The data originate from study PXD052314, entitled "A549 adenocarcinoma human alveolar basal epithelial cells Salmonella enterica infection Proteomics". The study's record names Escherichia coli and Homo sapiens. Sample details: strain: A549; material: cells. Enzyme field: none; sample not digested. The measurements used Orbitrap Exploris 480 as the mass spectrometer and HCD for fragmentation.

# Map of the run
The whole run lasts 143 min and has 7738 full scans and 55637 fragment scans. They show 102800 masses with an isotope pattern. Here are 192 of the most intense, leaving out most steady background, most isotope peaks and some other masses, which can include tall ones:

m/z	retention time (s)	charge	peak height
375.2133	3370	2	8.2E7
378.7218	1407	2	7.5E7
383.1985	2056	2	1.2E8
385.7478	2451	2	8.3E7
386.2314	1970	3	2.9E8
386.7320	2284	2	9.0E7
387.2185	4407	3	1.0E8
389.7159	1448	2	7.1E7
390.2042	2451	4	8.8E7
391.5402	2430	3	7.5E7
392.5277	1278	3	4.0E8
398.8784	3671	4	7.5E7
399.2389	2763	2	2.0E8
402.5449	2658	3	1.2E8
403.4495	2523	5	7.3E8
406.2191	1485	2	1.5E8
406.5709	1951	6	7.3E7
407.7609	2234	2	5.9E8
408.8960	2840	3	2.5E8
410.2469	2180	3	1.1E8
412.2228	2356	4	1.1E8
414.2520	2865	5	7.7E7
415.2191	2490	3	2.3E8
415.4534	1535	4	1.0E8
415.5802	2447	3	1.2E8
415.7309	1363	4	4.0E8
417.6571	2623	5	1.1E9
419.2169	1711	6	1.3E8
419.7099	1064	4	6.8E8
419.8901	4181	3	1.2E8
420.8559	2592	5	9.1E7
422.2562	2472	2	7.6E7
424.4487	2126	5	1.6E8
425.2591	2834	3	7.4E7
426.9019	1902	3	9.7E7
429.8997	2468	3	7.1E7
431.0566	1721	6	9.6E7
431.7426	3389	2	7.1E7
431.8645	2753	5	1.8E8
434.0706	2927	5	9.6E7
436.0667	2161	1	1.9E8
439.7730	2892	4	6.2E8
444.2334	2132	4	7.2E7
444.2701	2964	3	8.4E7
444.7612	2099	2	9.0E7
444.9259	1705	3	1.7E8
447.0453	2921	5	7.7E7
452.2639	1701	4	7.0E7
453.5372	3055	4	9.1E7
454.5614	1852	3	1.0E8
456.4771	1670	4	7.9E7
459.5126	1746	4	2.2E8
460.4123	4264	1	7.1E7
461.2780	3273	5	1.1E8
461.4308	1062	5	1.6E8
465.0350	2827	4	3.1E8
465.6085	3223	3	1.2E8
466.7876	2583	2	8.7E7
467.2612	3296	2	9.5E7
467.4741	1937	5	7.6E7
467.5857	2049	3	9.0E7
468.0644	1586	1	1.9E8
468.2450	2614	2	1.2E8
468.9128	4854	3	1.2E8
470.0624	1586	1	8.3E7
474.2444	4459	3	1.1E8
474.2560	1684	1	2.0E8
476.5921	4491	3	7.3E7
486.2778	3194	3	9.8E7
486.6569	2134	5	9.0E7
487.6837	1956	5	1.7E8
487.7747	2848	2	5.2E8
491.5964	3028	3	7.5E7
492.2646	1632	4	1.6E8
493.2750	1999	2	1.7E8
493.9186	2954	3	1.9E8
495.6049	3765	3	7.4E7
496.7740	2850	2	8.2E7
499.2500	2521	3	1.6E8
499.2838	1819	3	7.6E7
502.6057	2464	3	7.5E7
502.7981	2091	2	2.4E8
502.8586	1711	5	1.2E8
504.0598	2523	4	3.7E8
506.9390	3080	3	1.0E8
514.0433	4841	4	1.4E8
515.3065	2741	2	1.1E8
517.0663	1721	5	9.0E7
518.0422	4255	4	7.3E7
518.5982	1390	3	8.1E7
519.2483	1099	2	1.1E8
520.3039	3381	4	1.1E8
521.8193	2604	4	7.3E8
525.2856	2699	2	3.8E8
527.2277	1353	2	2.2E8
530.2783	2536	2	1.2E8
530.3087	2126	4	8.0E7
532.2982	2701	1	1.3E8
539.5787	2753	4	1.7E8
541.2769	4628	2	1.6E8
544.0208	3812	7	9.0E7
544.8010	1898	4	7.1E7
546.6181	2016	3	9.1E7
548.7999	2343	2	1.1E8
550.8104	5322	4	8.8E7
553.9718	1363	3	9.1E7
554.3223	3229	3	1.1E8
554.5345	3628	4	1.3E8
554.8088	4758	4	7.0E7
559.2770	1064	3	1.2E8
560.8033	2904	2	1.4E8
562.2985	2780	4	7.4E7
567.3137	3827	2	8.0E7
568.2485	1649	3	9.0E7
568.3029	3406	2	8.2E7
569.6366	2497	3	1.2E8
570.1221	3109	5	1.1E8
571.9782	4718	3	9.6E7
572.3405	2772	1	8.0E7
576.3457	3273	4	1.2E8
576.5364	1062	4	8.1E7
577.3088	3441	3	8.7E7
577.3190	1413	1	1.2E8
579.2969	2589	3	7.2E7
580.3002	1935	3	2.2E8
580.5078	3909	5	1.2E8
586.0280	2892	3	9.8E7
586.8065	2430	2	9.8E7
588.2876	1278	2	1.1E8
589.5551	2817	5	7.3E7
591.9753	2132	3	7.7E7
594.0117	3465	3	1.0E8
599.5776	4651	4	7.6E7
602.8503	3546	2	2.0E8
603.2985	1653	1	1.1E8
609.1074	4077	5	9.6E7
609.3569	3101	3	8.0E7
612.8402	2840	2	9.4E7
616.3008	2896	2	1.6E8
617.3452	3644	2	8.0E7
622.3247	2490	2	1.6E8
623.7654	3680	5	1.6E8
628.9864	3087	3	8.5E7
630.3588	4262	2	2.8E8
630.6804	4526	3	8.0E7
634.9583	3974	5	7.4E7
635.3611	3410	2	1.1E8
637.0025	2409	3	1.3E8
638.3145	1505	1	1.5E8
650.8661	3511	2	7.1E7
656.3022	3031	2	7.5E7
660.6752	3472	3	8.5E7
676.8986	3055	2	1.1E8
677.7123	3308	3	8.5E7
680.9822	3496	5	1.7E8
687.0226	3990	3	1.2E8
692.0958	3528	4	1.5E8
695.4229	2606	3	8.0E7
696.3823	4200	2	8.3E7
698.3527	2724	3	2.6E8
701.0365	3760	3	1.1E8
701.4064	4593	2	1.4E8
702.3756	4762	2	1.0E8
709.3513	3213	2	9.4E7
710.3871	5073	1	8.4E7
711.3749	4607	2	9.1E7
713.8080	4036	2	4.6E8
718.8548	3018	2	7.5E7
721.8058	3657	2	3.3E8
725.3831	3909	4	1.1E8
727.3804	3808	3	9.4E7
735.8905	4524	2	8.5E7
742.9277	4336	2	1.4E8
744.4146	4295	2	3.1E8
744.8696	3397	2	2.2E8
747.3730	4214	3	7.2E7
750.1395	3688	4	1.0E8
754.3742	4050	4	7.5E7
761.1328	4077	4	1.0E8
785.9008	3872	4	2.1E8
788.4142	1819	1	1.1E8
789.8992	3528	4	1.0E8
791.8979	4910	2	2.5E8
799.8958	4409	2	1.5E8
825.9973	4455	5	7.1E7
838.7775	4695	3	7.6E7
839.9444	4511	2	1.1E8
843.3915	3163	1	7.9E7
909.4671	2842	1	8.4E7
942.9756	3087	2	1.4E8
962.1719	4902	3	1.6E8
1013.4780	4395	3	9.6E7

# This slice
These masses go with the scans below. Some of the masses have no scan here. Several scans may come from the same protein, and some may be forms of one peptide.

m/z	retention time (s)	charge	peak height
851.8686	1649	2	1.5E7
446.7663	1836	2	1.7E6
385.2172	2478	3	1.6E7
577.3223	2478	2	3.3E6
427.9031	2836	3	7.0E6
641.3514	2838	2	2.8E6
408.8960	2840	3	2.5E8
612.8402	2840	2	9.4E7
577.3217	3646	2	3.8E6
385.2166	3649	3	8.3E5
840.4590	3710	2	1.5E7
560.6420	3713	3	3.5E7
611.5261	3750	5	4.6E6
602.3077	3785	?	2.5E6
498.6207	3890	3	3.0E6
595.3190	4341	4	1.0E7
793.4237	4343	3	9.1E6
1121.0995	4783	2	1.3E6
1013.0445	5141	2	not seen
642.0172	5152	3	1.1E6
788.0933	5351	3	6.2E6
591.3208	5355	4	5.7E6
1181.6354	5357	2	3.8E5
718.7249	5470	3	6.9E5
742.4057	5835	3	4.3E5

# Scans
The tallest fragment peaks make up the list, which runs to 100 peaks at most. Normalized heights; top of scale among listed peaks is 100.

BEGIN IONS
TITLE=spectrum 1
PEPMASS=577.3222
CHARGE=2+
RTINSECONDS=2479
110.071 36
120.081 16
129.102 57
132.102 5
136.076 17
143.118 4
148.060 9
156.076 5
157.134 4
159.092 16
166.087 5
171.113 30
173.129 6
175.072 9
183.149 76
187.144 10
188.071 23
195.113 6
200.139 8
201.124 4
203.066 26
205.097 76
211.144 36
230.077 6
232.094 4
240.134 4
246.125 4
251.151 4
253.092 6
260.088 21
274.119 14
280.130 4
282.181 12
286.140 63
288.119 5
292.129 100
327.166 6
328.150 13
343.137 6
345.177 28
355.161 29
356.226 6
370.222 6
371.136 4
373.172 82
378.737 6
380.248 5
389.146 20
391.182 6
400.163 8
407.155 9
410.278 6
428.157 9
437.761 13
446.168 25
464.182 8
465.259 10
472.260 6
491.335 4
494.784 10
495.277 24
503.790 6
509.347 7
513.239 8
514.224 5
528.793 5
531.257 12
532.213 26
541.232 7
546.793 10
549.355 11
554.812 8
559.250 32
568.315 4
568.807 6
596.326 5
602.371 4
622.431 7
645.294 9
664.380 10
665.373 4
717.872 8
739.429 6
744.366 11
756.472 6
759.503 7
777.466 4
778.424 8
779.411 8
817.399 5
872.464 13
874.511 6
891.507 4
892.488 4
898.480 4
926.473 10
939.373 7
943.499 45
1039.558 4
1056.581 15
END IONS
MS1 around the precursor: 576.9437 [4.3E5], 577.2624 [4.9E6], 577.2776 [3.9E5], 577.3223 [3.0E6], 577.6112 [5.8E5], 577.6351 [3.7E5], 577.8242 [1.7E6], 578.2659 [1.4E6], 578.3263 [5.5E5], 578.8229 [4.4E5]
Assigned peaks: y1 166.09; y2 280.13; y4 532.21; y5 645.29; y6 744.37; y7 872.46; y8 943.50; y8^2 472.26; y9 1056.58; y9^2 528.79; b2 211.14; b3 282.18; b4 410.28; b5 509.35; b6 622.43; b7^2 380.25; b8 874.51; b8^2 437.76; b9^2 494.78; y8-NH3 926.47; y9-NH3 1039.56; b5-H2O 491.34; a2 183.15; prec-H2O^2 568.32; prec-NH3^2 568.81; imm(H) 110.07; imm(F) 120.08
Putative peptide: PLAKVIHDNF 0.99
From: Glyceraldehyde-3-phosphate dehydrogenase (GAPDH, P04406)

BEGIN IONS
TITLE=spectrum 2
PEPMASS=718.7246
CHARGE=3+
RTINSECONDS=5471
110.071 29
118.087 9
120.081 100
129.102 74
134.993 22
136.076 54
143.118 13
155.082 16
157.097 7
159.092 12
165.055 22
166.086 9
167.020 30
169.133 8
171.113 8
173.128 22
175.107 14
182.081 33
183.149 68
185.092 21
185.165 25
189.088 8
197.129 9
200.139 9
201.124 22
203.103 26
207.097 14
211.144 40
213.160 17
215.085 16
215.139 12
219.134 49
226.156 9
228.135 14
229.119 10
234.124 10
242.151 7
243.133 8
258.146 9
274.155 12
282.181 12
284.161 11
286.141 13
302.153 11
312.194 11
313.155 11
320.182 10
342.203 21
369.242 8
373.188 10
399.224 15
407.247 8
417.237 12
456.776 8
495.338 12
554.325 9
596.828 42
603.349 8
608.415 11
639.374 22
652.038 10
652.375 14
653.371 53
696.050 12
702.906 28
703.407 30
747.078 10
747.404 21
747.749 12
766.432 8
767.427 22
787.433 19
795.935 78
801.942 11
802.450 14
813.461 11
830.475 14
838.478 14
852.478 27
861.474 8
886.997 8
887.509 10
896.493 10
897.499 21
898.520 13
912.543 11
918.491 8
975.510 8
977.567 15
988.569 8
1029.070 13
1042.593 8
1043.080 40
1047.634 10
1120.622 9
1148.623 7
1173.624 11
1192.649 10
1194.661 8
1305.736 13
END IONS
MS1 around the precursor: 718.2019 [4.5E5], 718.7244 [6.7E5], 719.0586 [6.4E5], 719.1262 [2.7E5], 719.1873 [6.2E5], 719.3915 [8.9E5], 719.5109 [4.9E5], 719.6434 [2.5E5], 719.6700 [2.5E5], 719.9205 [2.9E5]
Compared with scan 1, the neutral mass is about 1000.52 Da heavier. Recurring here: scan 1's b2 and b3. Moved by the same mass, divided by the ion's charge: scan 1's y9^2 to 1029.07 (y19^2 here).
Assigned peaks: y1 118.09; y2 219.13; y3 320.18; y19^2 1029.07; b2 211.14; b3 282.18; b11 1192.65; b11^2 596.83; b12 1305.74; b12^2 653.37; b13^2 702.91; b14^2 767.43; b15^2 795.94; b16^2 852.48; y2-H2O 201.12; b4-NH3^2 197.13; a2 183.15; int(VEG) 286.14; int(GLM) 302.15; int(IVE) 342.20; int(GIVE) 399.22; imm(H) 110.07; imm(F) 120.08; b13^2 M+1 703.41
Putative peptide: PLAKVIHDNFGIVEGLMTTV 0.99
From: Glyceraldehyde-3-phosphate dehydrogenase (GAPDH, P04406)

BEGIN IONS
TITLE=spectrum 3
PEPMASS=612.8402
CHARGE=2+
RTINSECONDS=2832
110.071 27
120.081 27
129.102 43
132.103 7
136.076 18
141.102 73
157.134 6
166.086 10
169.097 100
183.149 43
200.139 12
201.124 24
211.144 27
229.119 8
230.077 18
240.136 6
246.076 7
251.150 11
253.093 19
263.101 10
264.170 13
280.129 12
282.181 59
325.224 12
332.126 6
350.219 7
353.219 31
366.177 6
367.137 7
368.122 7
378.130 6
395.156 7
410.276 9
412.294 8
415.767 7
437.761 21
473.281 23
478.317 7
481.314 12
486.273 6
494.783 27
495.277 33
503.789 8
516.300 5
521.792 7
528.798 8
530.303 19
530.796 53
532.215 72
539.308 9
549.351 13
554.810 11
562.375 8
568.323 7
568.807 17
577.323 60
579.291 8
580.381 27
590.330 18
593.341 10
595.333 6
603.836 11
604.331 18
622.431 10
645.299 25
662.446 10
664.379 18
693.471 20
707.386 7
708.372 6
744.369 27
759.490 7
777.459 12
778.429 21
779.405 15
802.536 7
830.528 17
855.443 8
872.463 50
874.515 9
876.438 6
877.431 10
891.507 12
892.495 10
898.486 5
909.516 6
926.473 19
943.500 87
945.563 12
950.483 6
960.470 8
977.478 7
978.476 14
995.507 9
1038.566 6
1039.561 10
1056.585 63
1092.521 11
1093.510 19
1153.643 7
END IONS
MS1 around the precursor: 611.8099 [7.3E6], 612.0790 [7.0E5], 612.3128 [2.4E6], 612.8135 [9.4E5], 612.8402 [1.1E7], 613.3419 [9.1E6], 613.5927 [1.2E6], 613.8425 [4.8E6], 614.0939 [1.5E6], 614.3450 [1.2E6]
Relative to scan 1, this peptide measures about 71.04 Da heavier. The peaks in common include scan 1's y2, y4, y5, y6, y7, y8, y9 and y9^2. Moved by the same mass: scan 1's b2 to 282.18 (b3 here), b3 to 353.22 (b4 here), b4 to 481.31 (b5 here), b5 to 580.38 (b6 here), b6 to 693.47 (b7 here).
Assigned peaks: y1 166.09; y2 280.13; y3 395.16; y4 532.22; y5 645.30; y6 744.37; y7 872.46; y8 943.50; y9 1056.59; y9^2 528.80; y10 1153.64; y10^2 577.32; b2 169.10; b3 282.18; b4 353.22; b5 481.31; b6 580.38; b7 693.47; b8 830.53; b8^2 415.77; b9^2 473.28; b10^2 530.30; y2-NH3 263.10; y3-NH3 378.13; y7-NH3 855.44; y8-NH3 926.47; y9-H2O 1038.57; y9-NH3 1039.56; y10-H2O^2 568.32; y10-NH3^2 568.81; b3-H2O 264.17; b6-H2O 562.38; b10-NH3^2 521.79; a2 141.10; a4 325.22; a8 802.54; prec-H2O^2 603.84; prec-NH3^2 604.33; int(PL-CO) 183.15; int(AK) 200.14; int(PL) 211.14; int(DN) 230.08; int(IH) 251.15; int(HD) 253.09; int(VIH) 350.22; int(IHD) 366.18; int(HDN) 367.14; int(PLAK) 410.28; int(LAKV) 412.29; int(KVIH) 478.32; int(PLAKVI) 622.43; imm(H) 110.07; imm(F) 120.08
Putative peptide: APLAKVIHDNF 0.99
From: Glyceraldehyde-3-phosphate dehydrogenase (GAPDH, P04406)

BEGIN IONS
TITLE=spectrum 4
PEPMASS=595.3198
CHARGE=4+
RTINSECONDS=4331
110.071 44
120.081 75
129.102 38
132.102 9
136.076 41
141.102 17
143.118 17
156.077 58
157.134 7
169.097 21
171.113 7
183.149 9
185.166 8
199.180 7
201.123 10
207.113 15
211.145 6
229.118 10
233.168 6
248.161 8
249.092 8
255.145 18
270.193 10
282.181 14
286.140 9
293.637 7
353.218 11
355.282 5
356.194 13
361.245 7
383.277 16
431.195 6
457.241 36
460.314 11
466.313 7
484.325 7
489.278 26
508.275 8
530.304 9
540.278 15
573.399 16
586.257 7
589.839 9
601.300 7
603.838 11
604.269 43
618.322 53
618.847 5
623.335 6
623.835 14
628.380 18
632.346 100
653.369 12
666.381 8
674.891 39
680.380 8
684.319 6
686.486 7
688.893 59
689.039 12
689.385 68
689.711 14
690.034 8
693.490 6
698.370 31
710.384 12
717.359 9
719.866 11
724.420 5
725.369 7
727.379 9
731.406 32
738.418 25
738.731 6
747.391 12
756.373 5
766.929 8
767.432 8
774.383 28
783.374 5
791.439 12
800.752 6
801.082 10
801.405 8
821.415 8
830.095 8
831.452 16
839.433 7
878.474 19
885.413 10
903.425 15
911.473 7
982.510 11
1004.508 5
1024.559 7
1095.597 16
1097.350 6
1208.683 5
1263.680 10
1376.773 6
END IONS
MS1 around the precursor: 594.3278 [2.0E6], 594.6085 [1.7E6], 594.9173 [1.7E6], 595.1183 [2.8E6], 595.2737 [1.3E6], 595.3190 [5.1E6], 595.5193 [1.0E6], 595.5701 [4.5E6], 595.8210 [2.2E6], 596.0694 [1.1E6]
Compared with scan 3, the neutral mass is about 1153.58 Da heavier. The peaks in common include scan 3's b2, b3, b4 and b10^2.
Assigned peaks: y1 156.08; y2 255.15; y3 356.19; y4 457.24; y5 604.27; y6 717.36; y7 774.38; y8 903.43; b2 169.10; b3 282.18; b4 353.22; b10^2 530.30; b11^2 603.84; b12 1263.68; b12^2 632.35; b13 1376.77; b13^2 688.89; b14^2 738.42; b16^2 831.45; y5-CH4SO 540.28; y5-H2O^2 293.64; y7-CH4SO 710.38; y7-H2O 756.37; y8-CH4SO 839.43; y8-H2O 885.41; b12-H2O^2 623.34; b12-NH3^2 623.84; b13-NH3^2 680.38; a2 141.10; int(GI-CO) 143.12; int(GI) 171.11; int(PL-CO) 183.15; int(TV) 201.12; int(PL) 211.15; int(VE) 229.12; int(M(ox)T) 249.09; int(VEG) 286.14; imm(H) 110.07; imm(F) 120.08
Putative peptide: APLAKVIHDNFGIVEGLM(ox)TTVH 0.99
From: Glyceraldehyde-3-phosphate dehydrogenase (GAPDH, P04406)

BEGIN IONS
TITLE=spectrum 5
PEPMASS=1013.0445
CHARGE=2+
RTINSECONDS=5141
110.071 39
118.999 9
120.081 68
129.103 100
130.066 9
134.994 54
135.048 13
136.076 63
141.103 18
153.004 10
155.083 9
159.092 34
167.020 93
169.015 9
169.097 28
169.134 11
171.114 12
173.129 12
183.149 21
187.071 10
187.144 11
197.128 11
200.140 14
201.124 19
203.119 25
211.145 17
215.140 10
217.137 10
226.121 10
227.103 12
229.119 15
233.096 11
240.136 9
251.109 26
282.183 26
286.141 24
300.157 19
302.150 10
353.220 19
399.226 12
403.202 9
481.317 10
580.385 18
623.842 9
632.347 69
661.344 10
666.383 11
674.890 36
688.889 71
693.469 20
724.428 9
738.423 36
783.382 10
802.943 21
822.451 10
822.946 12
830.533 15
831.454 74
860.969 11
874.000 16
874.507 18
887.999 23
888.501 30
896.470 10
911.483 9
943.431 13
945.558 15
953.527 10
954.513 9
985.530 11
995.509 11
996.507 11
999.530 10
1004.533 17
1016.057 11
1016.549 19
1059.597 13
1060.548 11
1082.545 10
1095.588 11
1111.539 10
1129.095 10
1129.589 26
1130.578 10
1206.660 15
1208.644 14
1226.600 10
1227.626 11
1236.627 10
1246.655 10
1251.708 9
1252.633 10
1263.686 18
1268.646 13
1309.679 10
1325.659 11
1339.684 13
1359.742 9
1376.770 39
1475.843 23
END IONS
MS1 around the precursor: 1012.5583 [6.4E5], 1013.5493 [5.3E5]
Relative to scan 3, this peptide measures about 800.41 Da heavier. The peaks in common include that scan's b2, b3, b4, b5, b6, b7 and b8.
Assigned peaks: y2 251.11; b2 169.10; b3 282.18; b4 353.22; b5 481.32; b6 580.39; b7 693.47; b8 830.53; b9 945.56; b10 1059.60; b11 1206.66; b12 1263.69; b12^2 632.35; b13 1376.77; b13^2 688.89; b14 1475.84; b14^2 738.42; b15^2 802.94; b16^2 831.45; b17^2 888.00; b18^2 953.53; y2-H2O 233.10; y4-H2O 403.20; b12-NH3 1246.66; b12-NH3^2 623.84; b13-NH3 1359.74; b16-H2O^2 822.45; b16-NH3^2 822.95; a2 141.10; prec-NH3^2 1004.53; int(GI) 171.11; int(PL-CO) 183.15; int(EG) 187.07; int(AK) 200.14; int(VE-CO) 201.12; int(PL) 211.15; int(VE) 229.12; int(VEG) 286.14; int(EGL) 300.16; int(GIVE) 399.23; imm(H) 110.07; imm(F) 120.08; b17^2 M+1 888.50
Putative peptide: APLAKVIHDNFGIVEGLMT 0.99
From: Glyceraldehyde-3-phosphate dehydrogenase (GAPDH, P04406)

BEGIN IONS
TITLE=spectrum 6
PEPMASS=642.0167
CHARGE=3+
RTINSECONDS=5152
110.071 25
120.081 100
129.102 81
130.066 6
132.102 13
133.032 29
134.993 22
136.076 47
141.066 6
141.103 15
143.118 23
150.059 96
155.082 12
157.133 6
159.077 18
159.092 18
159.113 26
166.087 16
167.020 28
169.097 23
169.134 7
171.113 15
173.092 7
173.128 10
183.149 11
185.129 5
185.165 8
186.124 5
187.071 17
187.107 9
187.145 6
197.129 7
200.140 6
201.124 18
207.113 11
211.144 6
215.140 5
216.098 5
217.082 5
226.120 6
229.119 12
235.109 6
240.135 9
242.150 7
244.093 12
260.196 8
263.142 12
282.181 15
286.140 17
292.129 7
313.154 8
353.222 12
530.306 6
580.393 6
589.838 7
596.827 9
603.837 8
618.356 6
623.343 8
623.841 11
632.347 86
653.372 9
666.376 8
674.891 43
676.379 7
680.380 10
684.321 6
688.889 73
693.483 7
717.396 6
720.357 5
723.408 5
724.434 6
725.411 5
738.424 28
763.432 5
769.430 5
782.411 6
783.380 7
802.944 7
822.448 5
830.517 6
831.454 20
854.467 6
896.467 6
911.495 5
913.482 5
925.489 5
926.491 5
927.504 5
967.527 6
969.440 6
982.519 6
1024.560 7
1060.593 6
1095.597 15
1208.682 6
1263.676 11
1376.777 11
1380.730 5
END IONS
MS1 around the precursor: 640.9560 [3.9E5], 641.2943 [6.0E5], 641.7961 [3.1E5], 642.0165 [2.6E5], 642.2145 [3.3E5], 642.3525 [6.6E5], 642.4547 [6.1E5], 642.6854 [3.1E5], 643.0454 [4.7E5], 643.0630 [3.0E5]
Compared with scan 5, the neutral mass is about 101.05 Da lighter. Recurring here: scan 5's b4, b12, b12^2, b13, b13^2, b14^2, b15^2 and b16^2. Moved by the same mass: scan 5's y2 to 150.06 (y1 here).
Assigned peaks: y1 150.06; y2 263.14; b2 169.10; b3 282.18; b4 353.22; b10^2 530.31; b11^2 603.84; b12 1263.68; b12^2 632.35; b13 1376.78; b13^2 688.89; b14^2 738.42; b15^2 802.94; b16^2 831.45; b12-H2O^2 623.34; b13-NH3^2 680.38; b16-H2O^2 822.45; a2 141.10; int(GI-CO) 143.12; int(LA-CO) 157.13; int(EG-CO) 159.08; int(GI) 171.11; int(PL-CO) 183.15; int(LA) 185.13; int(EG) 187.07; int(AK) 200.14; int(VE-CO) 201.12; int(PL) 211.14; int(VE) 229.12; int(VEG) 286.14; imm(H) 110.07; imm(F) 120.08; b12-H2O^2 M+1 623.84
Putative peptide: APLAKVIHDNFGIVEGLM 0.99
From: Glyceraldehyde-3-phosphate dehydrogenase (GAPDH, P04406)

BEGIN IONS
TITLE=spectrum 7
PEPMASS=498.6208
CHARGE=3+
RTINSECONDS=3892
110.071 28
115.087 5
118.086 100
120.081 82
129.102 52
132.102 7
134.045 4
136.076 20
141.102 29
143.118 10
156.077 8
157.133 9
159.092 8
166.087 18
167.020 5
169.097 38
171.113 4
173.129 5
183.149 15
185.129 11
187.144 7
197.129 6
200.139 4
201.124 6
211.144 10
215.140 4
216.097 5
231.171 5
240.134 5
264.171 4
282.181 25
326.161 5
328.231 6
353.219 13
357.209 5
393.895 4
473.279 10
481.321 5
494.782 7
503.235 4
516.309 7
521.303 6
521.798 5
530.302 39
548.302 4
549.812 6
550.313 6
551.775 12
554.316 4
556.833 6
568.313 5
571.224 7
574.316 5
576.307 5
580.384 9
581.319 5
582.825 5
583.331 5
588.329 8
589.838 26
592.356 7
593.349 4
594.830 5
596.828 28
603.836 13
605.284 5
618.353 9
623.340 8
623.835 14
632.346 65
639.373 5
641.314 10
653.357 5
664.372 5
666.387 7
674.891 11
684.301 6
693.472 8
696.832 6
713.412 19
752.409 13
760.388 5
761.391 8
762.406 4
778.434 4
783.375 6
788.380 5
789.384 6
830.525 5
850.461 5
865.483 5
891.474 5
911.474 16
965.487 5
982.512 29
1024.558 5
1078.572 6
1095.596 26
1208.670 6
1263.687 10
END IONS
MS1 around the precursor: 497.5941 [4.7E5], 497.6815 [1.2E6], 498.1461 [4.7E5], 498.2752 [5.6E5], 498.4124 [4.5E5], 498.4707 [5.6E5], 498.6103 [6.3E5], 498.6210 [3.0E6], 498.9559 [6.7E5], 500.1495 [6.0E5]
Against scan 3, this peptide measures about 269.17 Da heavier. Recurring here: scan 3's b2, b3, b4, b6, b7, b8, b9^2 and b10^2.
Assigned peaks: y1 118.09; y2 231.17; b2 169.10; b3 282.18; b4 353.22; b6 580.38; b7 693.47; b8 830.53; b9^2 473.28; b10^2 530.30; b11^2 603.84; b12 1263.69; b12^2 632.35; y7-H2O 783.38; b3-H2O 264.17; b11-H2O^2 594.83; b12-H2O^2 623.34; b12-NH3^2 623.84; a2 141.10; int(GI-CO) 143.12; int(LA-CO) 157.13; int(GI) 171.11; int(PL-CO) 183.15; int(LA) 185.13; int(AK) 200.14; int(PL) 211.14; imm(H) 110.07; imm(F) 120.08
Putative peptide: APLAKVIHDNFGIV 0.99
From: Glyceraldehyde-3-phosphate dehydrogenase (GAPDH, P04406)

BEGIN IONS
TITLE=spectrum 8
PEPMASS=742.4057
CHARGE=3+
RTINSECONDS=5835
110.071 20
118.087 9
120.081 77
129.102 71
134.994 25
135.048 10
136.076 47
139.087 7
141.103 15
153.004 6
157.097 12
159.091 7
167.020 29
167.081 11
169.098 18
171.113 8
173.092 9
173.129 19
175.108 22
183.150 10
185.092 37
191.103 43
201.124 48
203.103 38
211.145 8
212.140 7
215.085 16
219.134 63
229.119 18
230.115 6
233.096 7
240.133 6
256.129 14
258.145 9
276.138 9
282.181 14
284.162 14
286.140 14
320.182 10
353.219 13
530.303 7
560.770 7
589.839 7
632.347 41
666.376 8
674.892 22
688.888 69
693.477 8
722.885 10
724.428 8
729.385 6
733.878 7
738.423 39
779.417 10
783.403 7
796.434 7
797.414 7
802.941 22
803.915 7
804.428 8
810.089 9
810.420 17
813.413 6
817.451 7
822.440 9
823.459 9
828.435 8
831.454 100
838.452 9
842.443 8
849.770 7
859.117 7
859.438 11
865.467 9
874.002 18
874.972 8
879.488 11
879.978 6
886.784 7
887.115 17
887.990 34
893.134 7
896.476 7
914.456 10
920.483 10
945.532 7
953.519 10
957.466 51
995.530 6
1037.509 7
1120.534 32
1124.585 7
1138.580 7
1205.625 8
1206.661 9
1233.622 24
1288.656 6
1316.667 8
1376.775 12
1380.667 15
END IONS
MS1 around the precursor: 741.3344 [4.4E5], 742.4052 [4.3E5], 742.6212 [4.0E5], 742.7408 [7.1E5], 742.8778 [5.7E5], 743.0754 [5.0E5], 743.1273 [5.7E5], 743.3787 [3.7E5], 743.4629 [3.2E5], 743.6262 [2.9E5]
Compared with scan 2, the neutral mass is about 71.04 Da heavier. The peaks in common include that scan's y1, y2 and y3. Moved by the same mass, divided by the ion's charge: scan 2's b2 to 282.18 (b3 here), b3 to 353.22 (b4 here), b11^2 to 632.35 (b12^2 here), b12 to 1376.78 (b13 here), b12^2 to 688.89 (b13^2 here).
Assigned peaks: y1 118.09; y2 219.13; y3 320.18; b2 169.10; b3 282.18; b4 353.22; b10^2 530.30; b11 1206.66; b12^2 632.35; b13 1376.78; b13^2 688.89; b14^2 738.42; b15^2 802.94; b16^2 831.45; b17^2 887.99; b18^2 953.52; y2-H2O 201.12; b17-NH3^2 879.49; b19-NH3^2 995.53; a2 141.10; int(VEG) 286.14; imm(H) 110.07; imm(F) 120.08
Putative peptide: APLAKVIHDNFGIVEGLMTTV 0.99
From: Glyceraldehyde-3-phosphate dehydrogenase (GAPDH, P04406)

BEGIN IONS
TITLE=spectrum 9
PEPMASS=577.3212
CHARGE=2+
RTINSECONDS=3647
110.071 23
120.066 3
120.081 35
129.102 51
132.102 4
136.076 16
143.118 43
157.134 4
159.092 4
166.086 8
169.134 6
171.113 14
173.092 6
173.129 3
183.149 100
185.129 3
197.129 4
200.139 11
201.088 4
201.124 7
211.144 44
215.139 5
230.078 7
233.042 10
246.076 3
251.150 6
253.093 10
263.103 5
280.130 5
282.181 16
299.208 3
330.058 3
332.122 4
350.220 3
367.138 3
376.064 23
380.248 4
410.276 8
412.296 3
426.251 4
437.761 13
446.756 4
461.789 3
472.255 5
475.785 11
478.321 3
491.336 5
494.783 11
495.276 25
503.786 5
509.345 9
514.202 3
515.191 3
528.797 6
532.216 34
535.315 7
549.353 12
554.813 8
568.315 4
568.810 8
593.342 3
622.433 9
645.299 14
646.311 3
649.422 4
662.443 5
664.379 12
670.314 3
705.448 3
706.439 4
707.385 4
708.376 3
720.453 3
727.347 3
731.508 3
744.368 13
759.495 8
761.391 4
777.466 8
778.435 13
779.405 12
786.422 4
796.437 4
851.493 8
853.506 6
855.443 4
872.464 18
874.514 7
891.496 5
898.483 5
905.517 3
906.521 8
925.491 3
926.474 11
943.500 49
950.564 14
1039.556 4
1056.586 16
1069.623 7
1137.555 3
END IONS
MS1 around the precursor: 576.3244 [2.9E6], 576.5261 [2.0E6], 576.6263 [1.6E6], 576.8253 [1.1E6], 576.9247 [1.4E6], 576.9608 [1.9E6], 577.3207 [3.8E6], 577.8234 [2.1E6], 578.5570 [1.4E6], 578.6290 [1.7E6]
Same precursor as scan 1, but 19 min later. Recurring here: scan 1's y4, y5, y6, y7, y8, y8^2, y9 and y9^2.
Assigned peaks: y1 166.09; y2 280.13; y4 532.22; y5 645.30; y6 744.37; y7 872.46; y8 943.50; y8^2 472.26; y9 1056.59; y9^2 528.80; b2 211.14; b3 282.18; b4 410.28; b5 509.35; b6 622.43; b7 759.50; b7^2 380.25; b8 874.51; b8^2 437.76; b9^2 494.78; y2-NH3 263.10; y4-H2O 514.20; y4-NH3 515.19; y6-NH3 727.35; y7-NH3 855.44; y8-H2O 925.49; y8-NH3 926.47; y9-NH3 1039.56; b5-H2O 491.34; a2 183.15; prec-H2O^2 568.32; prec-NH3^2 568.81; int(LA-CO) 157.13; int(LA) 185.13; int(AK) 200.14; int(DN) 230.08; int(IH) 251.15; int(HD) 253.09; int(AKV) 299.21; int(VIH) 350.22; int(HDN) 367.14; imm(H) 110.07; imm(F) 120.08
Putative peptide: PLAKVIHDNF 0.99
From: Glyceraldehyde-3-phosphate dehydrogenase (GAPDH, P04406)

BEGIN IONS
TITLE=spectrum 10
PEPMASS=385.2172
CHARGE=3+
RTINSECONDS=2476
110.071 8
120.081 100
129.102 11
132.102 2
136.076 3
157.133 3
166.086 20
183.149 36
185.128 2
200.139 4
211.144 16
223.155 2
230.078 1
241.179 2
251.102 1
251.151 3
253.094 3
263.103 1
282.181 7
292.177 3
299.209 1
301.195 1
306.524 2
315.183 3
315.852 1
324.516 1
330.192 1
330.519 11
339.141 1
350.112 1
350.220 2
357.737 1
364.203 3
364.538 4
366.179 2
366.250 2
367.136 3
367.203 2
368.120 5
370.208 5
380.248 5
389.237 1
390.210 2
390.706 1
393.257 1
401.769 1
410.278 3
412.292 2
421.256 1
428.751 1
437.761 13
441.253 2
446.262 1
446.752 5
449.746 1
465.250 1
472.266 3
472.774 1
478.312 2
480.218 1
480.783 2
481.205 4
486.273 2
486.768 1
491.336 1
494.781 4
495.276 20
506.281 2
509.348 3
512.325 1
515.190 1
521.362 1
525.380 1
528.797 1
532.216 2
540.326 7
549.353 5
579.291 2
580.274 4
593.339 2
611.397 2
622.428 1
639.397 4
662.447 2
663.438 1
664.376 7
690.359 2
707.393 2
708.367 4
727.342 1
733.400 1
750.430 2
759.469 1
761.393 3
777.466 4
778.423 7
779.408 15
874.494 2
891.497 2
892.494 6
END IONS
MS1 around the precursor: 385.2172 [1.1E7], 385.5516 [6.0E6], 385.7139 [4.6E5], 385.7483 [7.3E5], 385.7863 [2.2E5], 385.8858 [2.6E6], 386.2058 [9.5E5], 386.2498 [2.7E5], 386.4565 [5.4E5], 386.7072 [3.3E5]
The same neutral mass as scan 1, at another charge and at about the same time. The peaks in common include that scan's b5, b6, b7^2, b8^2, b9^2, y1, y4 and y9^2.
Assigned peaks: y1 166.09; y4 532.22; y9^2 528.80; b2 211.14; b3 282.18; b4 410.28; b5 509.35; b6 622.43; b7^2 380.25; b8^2 437.76; b9^2 494.78; y2-NH3 263.10; y4-NH3 515.19; y6-NH3 727.34; b5-H2O 491.34; b8-H2O^2 428.75; b9-NH3^2 486.27; a2 183.15; int(LA-CO) 157.13; int(LA) 185.13; int(AK) 200.14; int(IH-CO) 223.16; int(DN) 230.08; int(IH) 251.15; int(HD) 253.09; int(AKV) 299.21; int(VIH) 350.22; int(IHD) 366.18; int(HDN) 367.14; int(LAKV) 412.29; int(KVIH) 478.31; int(IHDN) 480.22; imm(H) 110.07; imm(F) 120.08
Putative peptide: PLAKVIHDNF 0.99
From: Glyceraldehyde-3-phosphate dehydrogenase (GAPDH, P04406)

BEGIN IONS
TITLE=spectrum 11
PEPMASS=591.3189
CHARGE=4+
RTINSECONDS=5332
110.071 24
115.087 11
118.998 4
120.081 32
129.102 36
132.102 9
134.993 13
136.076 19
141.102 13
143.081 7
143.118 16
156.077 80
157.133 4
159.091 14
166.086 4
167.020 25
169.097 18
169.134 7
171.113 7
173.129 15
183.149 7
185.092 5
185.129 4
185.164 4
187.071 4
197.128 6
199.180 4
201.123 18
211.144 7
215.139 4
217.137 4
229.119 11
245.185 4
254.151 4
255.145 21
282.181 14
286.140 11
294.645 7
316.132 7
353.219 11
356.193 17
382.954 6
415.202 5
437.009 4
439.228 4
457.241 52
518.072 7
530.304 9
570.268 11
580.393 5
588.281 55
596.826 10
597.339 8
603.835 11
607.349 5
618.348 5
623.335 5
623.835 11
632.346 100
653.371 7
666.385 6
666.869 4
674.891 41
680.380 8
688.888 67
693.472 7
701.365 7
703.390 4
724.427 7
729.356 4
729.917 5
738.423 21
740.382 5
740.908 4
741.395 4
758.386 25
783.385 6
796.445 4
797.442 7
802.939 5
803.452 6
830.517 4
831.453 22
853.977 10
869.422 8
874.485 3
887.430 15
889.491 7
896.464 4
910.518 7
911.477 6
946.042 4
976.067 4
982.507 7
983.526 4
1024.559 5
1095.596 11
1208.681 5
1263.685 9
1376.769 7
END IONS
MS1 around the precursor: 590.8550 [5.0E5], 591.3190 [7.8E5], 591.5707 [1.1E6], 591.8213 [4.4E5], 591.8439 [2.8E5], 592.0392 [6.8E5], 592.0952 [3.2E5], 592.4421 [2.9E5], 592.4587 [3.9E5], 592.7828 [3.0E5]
Against scan 4, this peptide measures about 16.00 Da lighter. The peaks in common include scan 4's b13, b13^2, b14^2, b16^2, y1, y2, y3 and y4. Shifted by that mass: scan 4's y6 to 701.37, y7 to 758.39, y8 to 887.43.
Assigned peaks: y1 156.08; y2 255.15; y3 356.19; y4 457.24; y5 588.28; y5^2 294.65; y6 701.37; y7 758.39; y8 887.43; b2 169.10; b3 282.18; b4 353.22; b7 693.47; b10^2 530.30; b11^2 603.84; b12 1263.69; b12^2 632.35; b13 1376.77; b13^2 688.89; b14^2 738.42; b15^2 802.94; b16^2 831.45; y4-H2O 439.23; y5-H2O 570.27; y7-H2O 740.38; y8-H2O 869.42; b12-H2O^2 623.34; b12-NH3^2 623.84; b13-NH3^2 680.38; b21-NH3^2 1095.60; a2 141.10; int(GI-CO) 143.12; int(LA-CO) 157.13; int(GI) 171.11; int(TV-CO) 173.13; int(PL-CO) 183.15; int(LA) 185.13; int(EG) 187.07; int(TV) 201.12; int(PL) 211.14; int(VE) 229.12; int(VEG) 286.14; imm(H) 110.07; imm(F) 120.08
Putative peptide: APLAKVIHDNFGIVEGLMTTVH 0.99
From: Glyceraldehyde-3-phosphate dehydrogenase (GAPDH, P04406)

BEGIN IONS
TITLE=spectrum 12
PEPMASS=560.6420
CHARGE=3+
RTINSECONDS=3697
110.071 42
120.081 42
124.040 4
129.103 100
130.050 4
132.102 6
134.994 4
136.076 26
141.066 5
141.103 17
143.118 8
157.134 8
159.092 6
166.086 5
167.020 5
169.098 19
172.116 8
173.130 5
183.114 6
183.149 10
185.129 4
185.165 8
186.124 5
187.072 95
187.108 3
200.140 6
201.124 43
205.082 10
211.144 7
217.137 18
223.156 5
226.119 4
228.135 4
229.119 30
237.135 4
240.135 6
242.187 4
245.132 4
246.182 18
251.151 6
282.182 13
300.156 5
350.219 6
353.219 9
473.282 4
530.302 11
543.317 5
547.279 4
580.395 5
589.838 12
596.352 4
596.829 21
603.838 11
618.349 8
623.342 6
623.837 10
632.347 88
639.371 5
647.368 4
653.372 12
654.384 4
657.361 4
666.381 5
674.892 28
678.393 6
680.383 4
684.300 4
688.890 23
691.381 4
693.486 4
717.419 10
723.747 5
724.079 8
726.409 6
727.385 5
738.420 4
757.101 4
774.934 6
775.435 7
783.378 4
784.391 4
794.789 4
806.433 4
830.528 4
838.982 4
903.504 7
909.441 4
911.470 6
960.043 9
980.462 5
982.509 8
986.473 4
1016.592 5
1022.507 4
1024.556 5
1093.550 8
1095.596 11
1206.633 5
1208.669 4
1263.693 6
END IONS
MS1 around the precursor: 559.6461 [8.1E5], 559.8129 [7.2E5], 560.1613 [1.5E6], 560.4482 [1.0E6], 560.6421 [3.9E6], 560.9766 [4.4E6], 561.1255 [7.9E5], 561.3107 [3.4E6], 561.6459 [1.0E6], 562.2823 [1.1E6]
Compared with scan 7, the neutral mass is about 186.06 Da heavier. Shared peaks include that scan's b3, b4, b8, b9^2, b10^2, b11^2, b12 and b12^2.
Assigned peaks: y2 205.08; b2 169.10; b3 282.18; b4 353.22; b8 830.53; b9^2 473.28; b10^2 530.30; b11^2 603.84; b12 1263.69; b12^2 632.35; b13^2 688.89; b14^2 738.42; y2-H2O 187.07; b12-H2O^2 623.34; b12-NH3^2 623.84; b13-NH3^2 680.38; a2 141.10; int(VIH) 350.22; imm(H) 110.07; imm(F) 120.08
Putative peptide: APLAKVIHDNFGIVEG 0.99
From: Glyceraldehyde-3-phosphate dehydrogenase (GAPDH, P04406)

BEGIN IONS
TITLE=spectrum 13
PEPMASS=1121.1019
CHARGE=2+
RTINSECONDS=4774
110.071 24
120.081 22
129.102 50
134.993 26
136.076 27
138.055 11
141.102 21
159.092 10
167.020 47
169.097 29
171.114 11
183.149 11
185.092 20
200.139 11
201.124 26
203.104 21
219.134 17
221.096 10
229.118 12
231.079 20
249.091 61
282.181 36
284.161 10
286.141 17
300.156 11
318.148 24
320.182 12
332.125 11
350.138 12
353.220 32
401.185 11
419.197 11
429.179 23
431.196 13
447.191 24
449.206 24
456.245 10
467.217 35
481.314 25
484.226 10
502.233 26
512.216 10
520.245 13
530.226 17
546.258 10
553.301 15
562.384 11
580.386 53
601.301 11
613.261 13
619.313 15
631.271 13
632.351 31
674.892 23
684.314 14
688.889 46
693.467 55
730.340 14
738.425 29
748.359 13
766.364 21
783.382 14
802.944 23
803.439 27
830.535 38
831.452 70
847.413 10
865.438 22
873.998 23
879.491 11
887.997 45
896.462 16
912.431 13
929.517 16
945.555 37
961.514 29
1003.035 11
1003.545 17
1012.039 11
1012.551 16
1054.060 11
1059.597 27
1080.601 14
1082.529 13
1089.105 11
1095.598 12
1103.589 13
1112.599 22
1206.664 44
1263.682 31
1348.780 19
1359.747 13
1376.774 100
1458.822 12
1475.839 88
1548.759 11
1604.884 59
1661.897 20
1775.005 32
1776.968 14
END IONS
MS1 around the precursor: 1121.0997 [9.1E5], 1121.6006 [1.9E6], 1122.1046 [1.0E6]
Compared with scan 8, the neutral mass is about 15.99 Da heavier. The peaks in common include that scan's b13, b13^2, b14^2, b15^2, b16^2, b17^2, y2 and y3. Moved by the same mass, divided by the ion's charge: scan 8's b18^2 to 961.51.
Assigned peaks: y2 219.13; y3 320.18; y4 467.22; y7 766.36; y8 865.44; b2 169.10; b3 282.18; b4 353.22; b5 481.31; b6 580.39; b7 693.47; b8 830.54; b9 945.56; b10 1059.60; b11 1206.66; b12 1263.68; b12^2 632.35; b13 1376.77; b13^2 688.89; b14 1475.84; b14^2 738.43; b15 1604.88; b15^2 802.94; b16 1661.90; b16^2 831.45; b17 1775.01; b17^2 888.00; b18^2 961.51; b19^2 1012.04; y2-H2O 201.12; y4-H2O 449.21; y6-H2O 619.31; y7-H2O 748.36; b13-NH3 1359.75; b14-NH3 1458.82; b17-NH3^2 879.49; b19-H2O^2 1003.04; b20-NH3^2 1054.06; a2 141.10; a13 1348.78; prec-CH4SO^2 1089.11; prec-NH3^2 1112.60; int(GI) 171.11; int(TT-H2O) 185.09; int(AK) 200.14; int(TT) 203.10; int(M(ox)T-CO) 221.10; int(VE) 229.12; int(M(ox)T-H2O) 231.08; int(M(ox)T) 249.09; int(VEG) 286.14; int(EGL) 300.16; int(GLM(ox)) 318.15; int(M(ox)TT-H2O) 332.13; int(M(ox)TT) 350.14; int(GLM(ox)T) 419.20; int(EGLM(ox)) 447.19; imm(H) 110.07; imm(F) 120.08; b15^2 M+1 803.44; b19-H2O^2 M+1 1003.55
Putative peptide: APLAKVIHDNFGIVEGLM(ox)TTV 0.99
From: Glyceraldehyde-3-phosphate dehydrogenase (GAPDH, P04406)

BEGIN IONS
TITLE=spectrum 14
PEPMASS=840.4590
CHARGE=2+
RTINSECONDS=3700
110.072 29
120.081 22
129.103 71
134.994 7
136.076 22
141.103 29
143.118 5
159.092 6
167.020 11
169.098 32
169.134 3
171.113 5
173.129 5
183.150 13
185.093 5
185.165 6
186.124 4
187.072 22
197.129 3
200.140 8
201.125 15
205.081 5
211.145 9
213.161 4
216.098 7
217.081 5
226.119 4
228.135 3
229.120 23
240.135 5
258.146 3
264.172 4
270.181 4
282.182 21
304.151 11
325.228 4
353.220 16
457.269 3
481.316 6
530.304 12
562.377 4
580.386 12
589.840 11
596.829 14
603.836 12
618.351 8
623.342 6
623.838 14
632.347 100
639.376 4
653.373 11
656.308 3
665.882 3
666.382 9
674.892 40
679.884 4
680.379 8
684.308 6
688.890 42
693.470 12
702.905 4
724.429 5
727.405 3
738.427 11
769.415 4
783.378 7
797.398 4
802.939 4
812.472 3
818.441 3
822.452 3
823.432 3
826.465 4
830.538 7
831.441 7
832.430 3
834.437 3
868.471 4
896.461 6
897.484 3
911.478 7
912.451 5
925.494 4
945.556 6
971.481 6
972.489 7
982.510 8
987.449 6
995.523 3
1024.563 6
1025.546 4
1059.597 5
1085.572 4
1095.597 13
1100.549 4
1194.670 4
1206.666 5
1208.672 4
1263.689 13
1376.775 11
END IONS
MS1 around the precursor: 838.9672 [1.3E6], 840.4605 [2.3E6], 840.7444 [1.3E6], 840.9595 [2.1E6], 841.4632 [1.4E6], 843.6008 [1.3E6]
Same neutral mass as scan 12, at another charge and at about the same time. Shared peaks include that scan's b4, b10^2, b11^2, b12, b12^2, b13^2, b14^2 and y2.
Assigned peaks: y2 205.08; y3 304.15; y9 987.45; y10 1100.55; b2 169.10; b3 282.18; b4 353.22; b5 481.32; b6 580.39; b7 693.47; b9 945.56; b10 1059.60; b10^2 530.30; b11 1206.67; b11^2 603.84; b12 1263.69; b12^2 632.35; b13 1376.78; b13^2 688.89; b14^2 738.43; b15^2 802.94; y2-H2O 187.07; b3-H2O 264.17; b6-H2O 562.38; b12-H2O^2 623.34; b12-NH3^2 623.84; b13-H2O^2 679.88; b13-NH3^2 680.38; a2 141.10; int(GI-CO) 143.12; int(GI) 171.11; int(PL-CO) 183.15; int(VI-CO) 185.17; int(AK) 200.14; int(VE-CO) 201.13; int(PL) 211.15; int(VI) 213.16; int(VE) 229.12; int(GIV) 270.18; imm(H) 110.07; imm(F) 120.08
Putative peptide: APLAKVIHDNFGIVEG 0.99
From: Glyceraldehyde-3-phosphate dehydrogenase (GAPDH, P04406)

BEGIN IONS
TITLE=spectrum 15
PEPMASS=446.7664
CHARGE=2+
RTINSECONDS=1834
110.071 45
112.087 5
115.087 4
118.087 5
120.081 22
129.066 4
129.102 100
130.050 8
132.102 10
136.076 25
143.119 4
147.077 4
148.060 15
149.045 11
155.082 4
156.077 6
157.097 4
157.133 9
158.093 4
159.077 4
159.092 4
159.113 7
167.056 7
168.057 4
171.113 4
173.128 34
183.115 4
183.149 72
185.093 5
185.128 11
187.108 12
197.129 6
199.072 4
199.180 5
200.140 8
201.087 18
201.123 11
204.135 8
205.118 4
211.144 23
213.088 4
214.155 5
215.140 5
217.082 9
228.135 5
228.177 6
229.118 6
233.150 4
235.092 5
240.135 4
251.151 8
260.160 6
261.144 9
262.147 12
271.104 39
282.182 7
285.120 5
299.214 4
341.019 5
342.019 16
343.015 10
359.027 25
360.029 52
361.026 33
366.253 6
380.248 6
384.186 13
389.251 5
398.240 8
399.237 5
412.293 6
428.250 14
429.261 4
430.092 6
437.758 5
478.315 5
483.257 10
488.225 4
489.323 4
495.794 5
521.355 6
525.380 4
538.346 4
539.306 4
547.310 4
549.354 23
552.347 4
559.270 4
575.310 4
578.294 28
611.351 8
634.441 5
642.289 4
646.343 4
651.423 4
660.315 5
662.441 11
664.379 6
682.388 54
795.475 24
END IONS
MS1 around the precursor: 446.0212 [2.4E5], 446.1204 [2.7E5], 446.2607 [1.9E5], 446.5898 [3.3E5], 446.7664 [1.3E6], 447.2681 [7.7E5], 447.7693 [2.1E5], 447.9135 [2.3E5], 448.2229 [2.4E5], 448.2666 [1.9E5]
Against scan 9, the neutral mass is about 261.11 Da lighter. The peaks in common include scan 9's b2, b3 and b7^2. Moved by the same mass: that scan's y4 to 271.10 (y2 here), y5 to 384.19 (y3 here), y6 to 483.26 (y4 here), y7 to 611.35 (y5 here), y8 to 682.39 (y6 here).
Assigned peaks: y2 271.10; y3 384.19; y4 483.26; y5 611.35; y6 682.39; y7 795.48; y7^2 398.24; b2 211.14; b3 282.18; b7^2 380.25; y6-H2O 664.38; b4-NH3^2 197.13; a2 183.15; prec-H2O^2 437.76; int(LAKV) 412.29; int(KVIH) 478.32; imm(H) 110.07
Putative peptide: PLAKVIHD 0.99
From: Glyceraldehyde-3-phosphate dehydrogenase (GAPDH, P04406)

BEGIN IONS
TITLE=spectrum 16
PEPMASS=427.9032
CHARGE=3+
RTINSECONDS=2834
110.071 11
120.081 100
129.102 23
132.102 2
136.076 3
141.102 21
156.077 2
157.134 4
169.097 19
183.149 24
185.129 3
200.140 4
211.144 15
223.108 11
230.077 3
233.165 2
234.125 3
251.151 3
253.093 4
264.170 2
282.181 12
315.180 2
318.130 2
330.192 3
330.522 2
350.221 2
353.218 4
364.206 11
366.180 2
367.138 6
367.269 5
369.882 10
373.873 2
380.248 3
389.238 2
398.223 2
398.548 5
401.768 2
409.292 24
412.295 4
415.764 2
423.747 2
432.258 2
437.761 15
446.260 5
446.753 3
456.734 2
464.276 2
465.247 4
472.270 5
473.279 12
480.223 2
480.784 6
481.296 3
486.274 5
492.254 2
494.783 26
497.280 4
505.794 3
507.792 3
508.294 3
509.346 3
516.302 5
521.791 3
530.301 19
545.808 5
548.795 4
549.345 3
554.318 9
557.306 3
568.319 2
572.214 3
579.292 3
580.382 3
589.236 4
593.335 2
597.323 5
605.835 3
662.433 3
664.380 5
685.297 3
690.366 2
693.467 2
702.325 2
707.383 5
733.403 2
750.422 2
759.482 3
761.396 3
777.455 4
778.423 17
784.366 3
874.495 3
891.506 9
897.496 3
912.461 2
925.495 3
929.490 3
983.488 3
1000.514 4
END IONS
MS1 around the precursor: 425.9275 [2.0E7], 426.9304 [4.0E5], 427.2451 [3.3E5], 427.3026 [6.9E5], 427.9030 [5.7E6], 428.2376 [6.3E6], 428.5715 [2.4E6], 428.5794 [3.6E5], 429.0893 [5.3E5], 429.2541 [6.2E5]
Compared with scan 3, this peptide measures about 57.02 Da heavier. Recurring here: scan 3's b2, b3, b4, b6, b7, b8^2, b9^2 and b10^2. Shifted by that mass: that scan's y1 to 223.11 (y2 here), y4 to 589.24 (y5 here), y5 to 702.33 (y6 here), y7 to 929.49 (y8 here), y8 to 1000.51 (y9 here).
Assigned peaks: y2 223.11; y5 589.24; y6 702.33; y8 929.49; y8^2 465.25; y9 1000.51; y10^2 557.31; y11^2 605.84; b2 169.10; b3 282.18; b4 353.22; b6 580.38; b7 693.47; b8^2 415.76; b9^2 473.28; b10^2 530.30; y5-NH3 572.21; y6-NH3 685.30; y7-NH3 784.37; y8-NH3 912.46; y8-NH3^2 456.73; y9-NH3 983.49; y9-NH3^2 492.25; y10-NH3^2 548.80; y11-NH3^2 597.32; b3-H2O 264.17; b9-H2O^2 464.28; b10-NH3^2 521.79; a2 141.10; int(LA-CO) 157.13; int(PL-CO) 183.15; int(LA) 185.13; int(AK) 200.14; int(PL) 211.14; int(DN) 230.08; int(IH) 251.15; int(HD) 253.09; int(VIH) 350.22; int(IHD) 366.18; int(HDN) 367.14; int(LAKV) 412.30; int(IHDN) 480.22; int(PLAKV) 509.35; imm(H) 110.07; imm(F) 120.08
Putative peptide: APLAKVIHDNFG 0.99
From: Glyceraldehyde-3-phosphate dehydrogenase (GAPDH, P04406)

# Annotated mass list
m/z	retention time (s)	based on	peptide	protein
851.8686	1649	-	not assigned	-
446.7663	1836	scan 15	PLAKVIHD	GAPDH
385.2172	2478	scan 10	PLAKVIHDNF	GAPDH
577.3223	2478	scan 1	PLAKVIHDNF	GAPDH
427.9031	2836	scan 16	APLAKVIHDNFG	GAPDH
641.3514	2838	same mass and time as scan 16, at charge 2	APLAKVIHDNFG	GAPDH
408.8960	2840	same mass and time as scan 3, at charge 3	APLAKVIHDNF	GAPDH
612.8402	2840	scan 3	APLAKVIHDNF	GAPDH
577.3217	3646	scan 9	PLAKVIHDNF	GAPDH
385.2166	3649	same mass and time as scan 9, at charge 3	PLAKVIHDNF	GAPDH
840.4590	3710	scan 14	APLAKVIHDNFGIVEG	GAPDH
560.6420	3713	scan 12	APLAKVIHDNFGIVEG	GAPDH
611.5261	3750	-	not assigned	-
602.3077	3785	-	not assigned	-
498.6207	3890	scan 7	APLAKVIHDNFGIV	GAPDH
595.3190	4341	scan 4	APLAKVIHDNFGIVEGLM(ox)TTVH	GAPDH
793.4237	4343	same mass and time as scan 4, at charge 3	APLAKVIHDNFGIVEGLM(ox)TTVH	GAPDH
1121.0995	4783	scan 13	APLAKVIHDNFGIVEGLM(ox)TTV	GAPDH
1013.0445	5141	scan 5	APLAKVIHDNFGIVEGLMT	GAPDH
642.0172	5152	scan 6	APLAKVIHDNFGIVEGLM	GAPDH
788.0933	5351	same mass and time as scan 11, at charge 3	APLAKVIHDNFGIVEGLMTTVH	GAPDH
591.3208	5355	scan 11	APLAKVIHDNFGIVEGLMTTVH	GAPDH
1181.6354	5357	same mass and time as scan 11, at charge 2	APLAKVIHDNFGIVEGLMTTVH	GAPDH
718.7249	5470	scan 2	PLAKVIHDNFGIVEGLMTTV	GAPDH
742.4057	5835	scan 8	APLAKVIHDNFGIVEGLMTTV	GAPDH

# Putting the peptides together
- Scans 1, 2, 3, 4, 5, 6, 7, 8, 9, 10, 11, 12, 13, 14, 15 and 16: 11 peptides of Glyceraldehyde-3-phosphate dehydrogenase (GAPDH, P04406). These scans cover residues 158-179 of its 335 residues.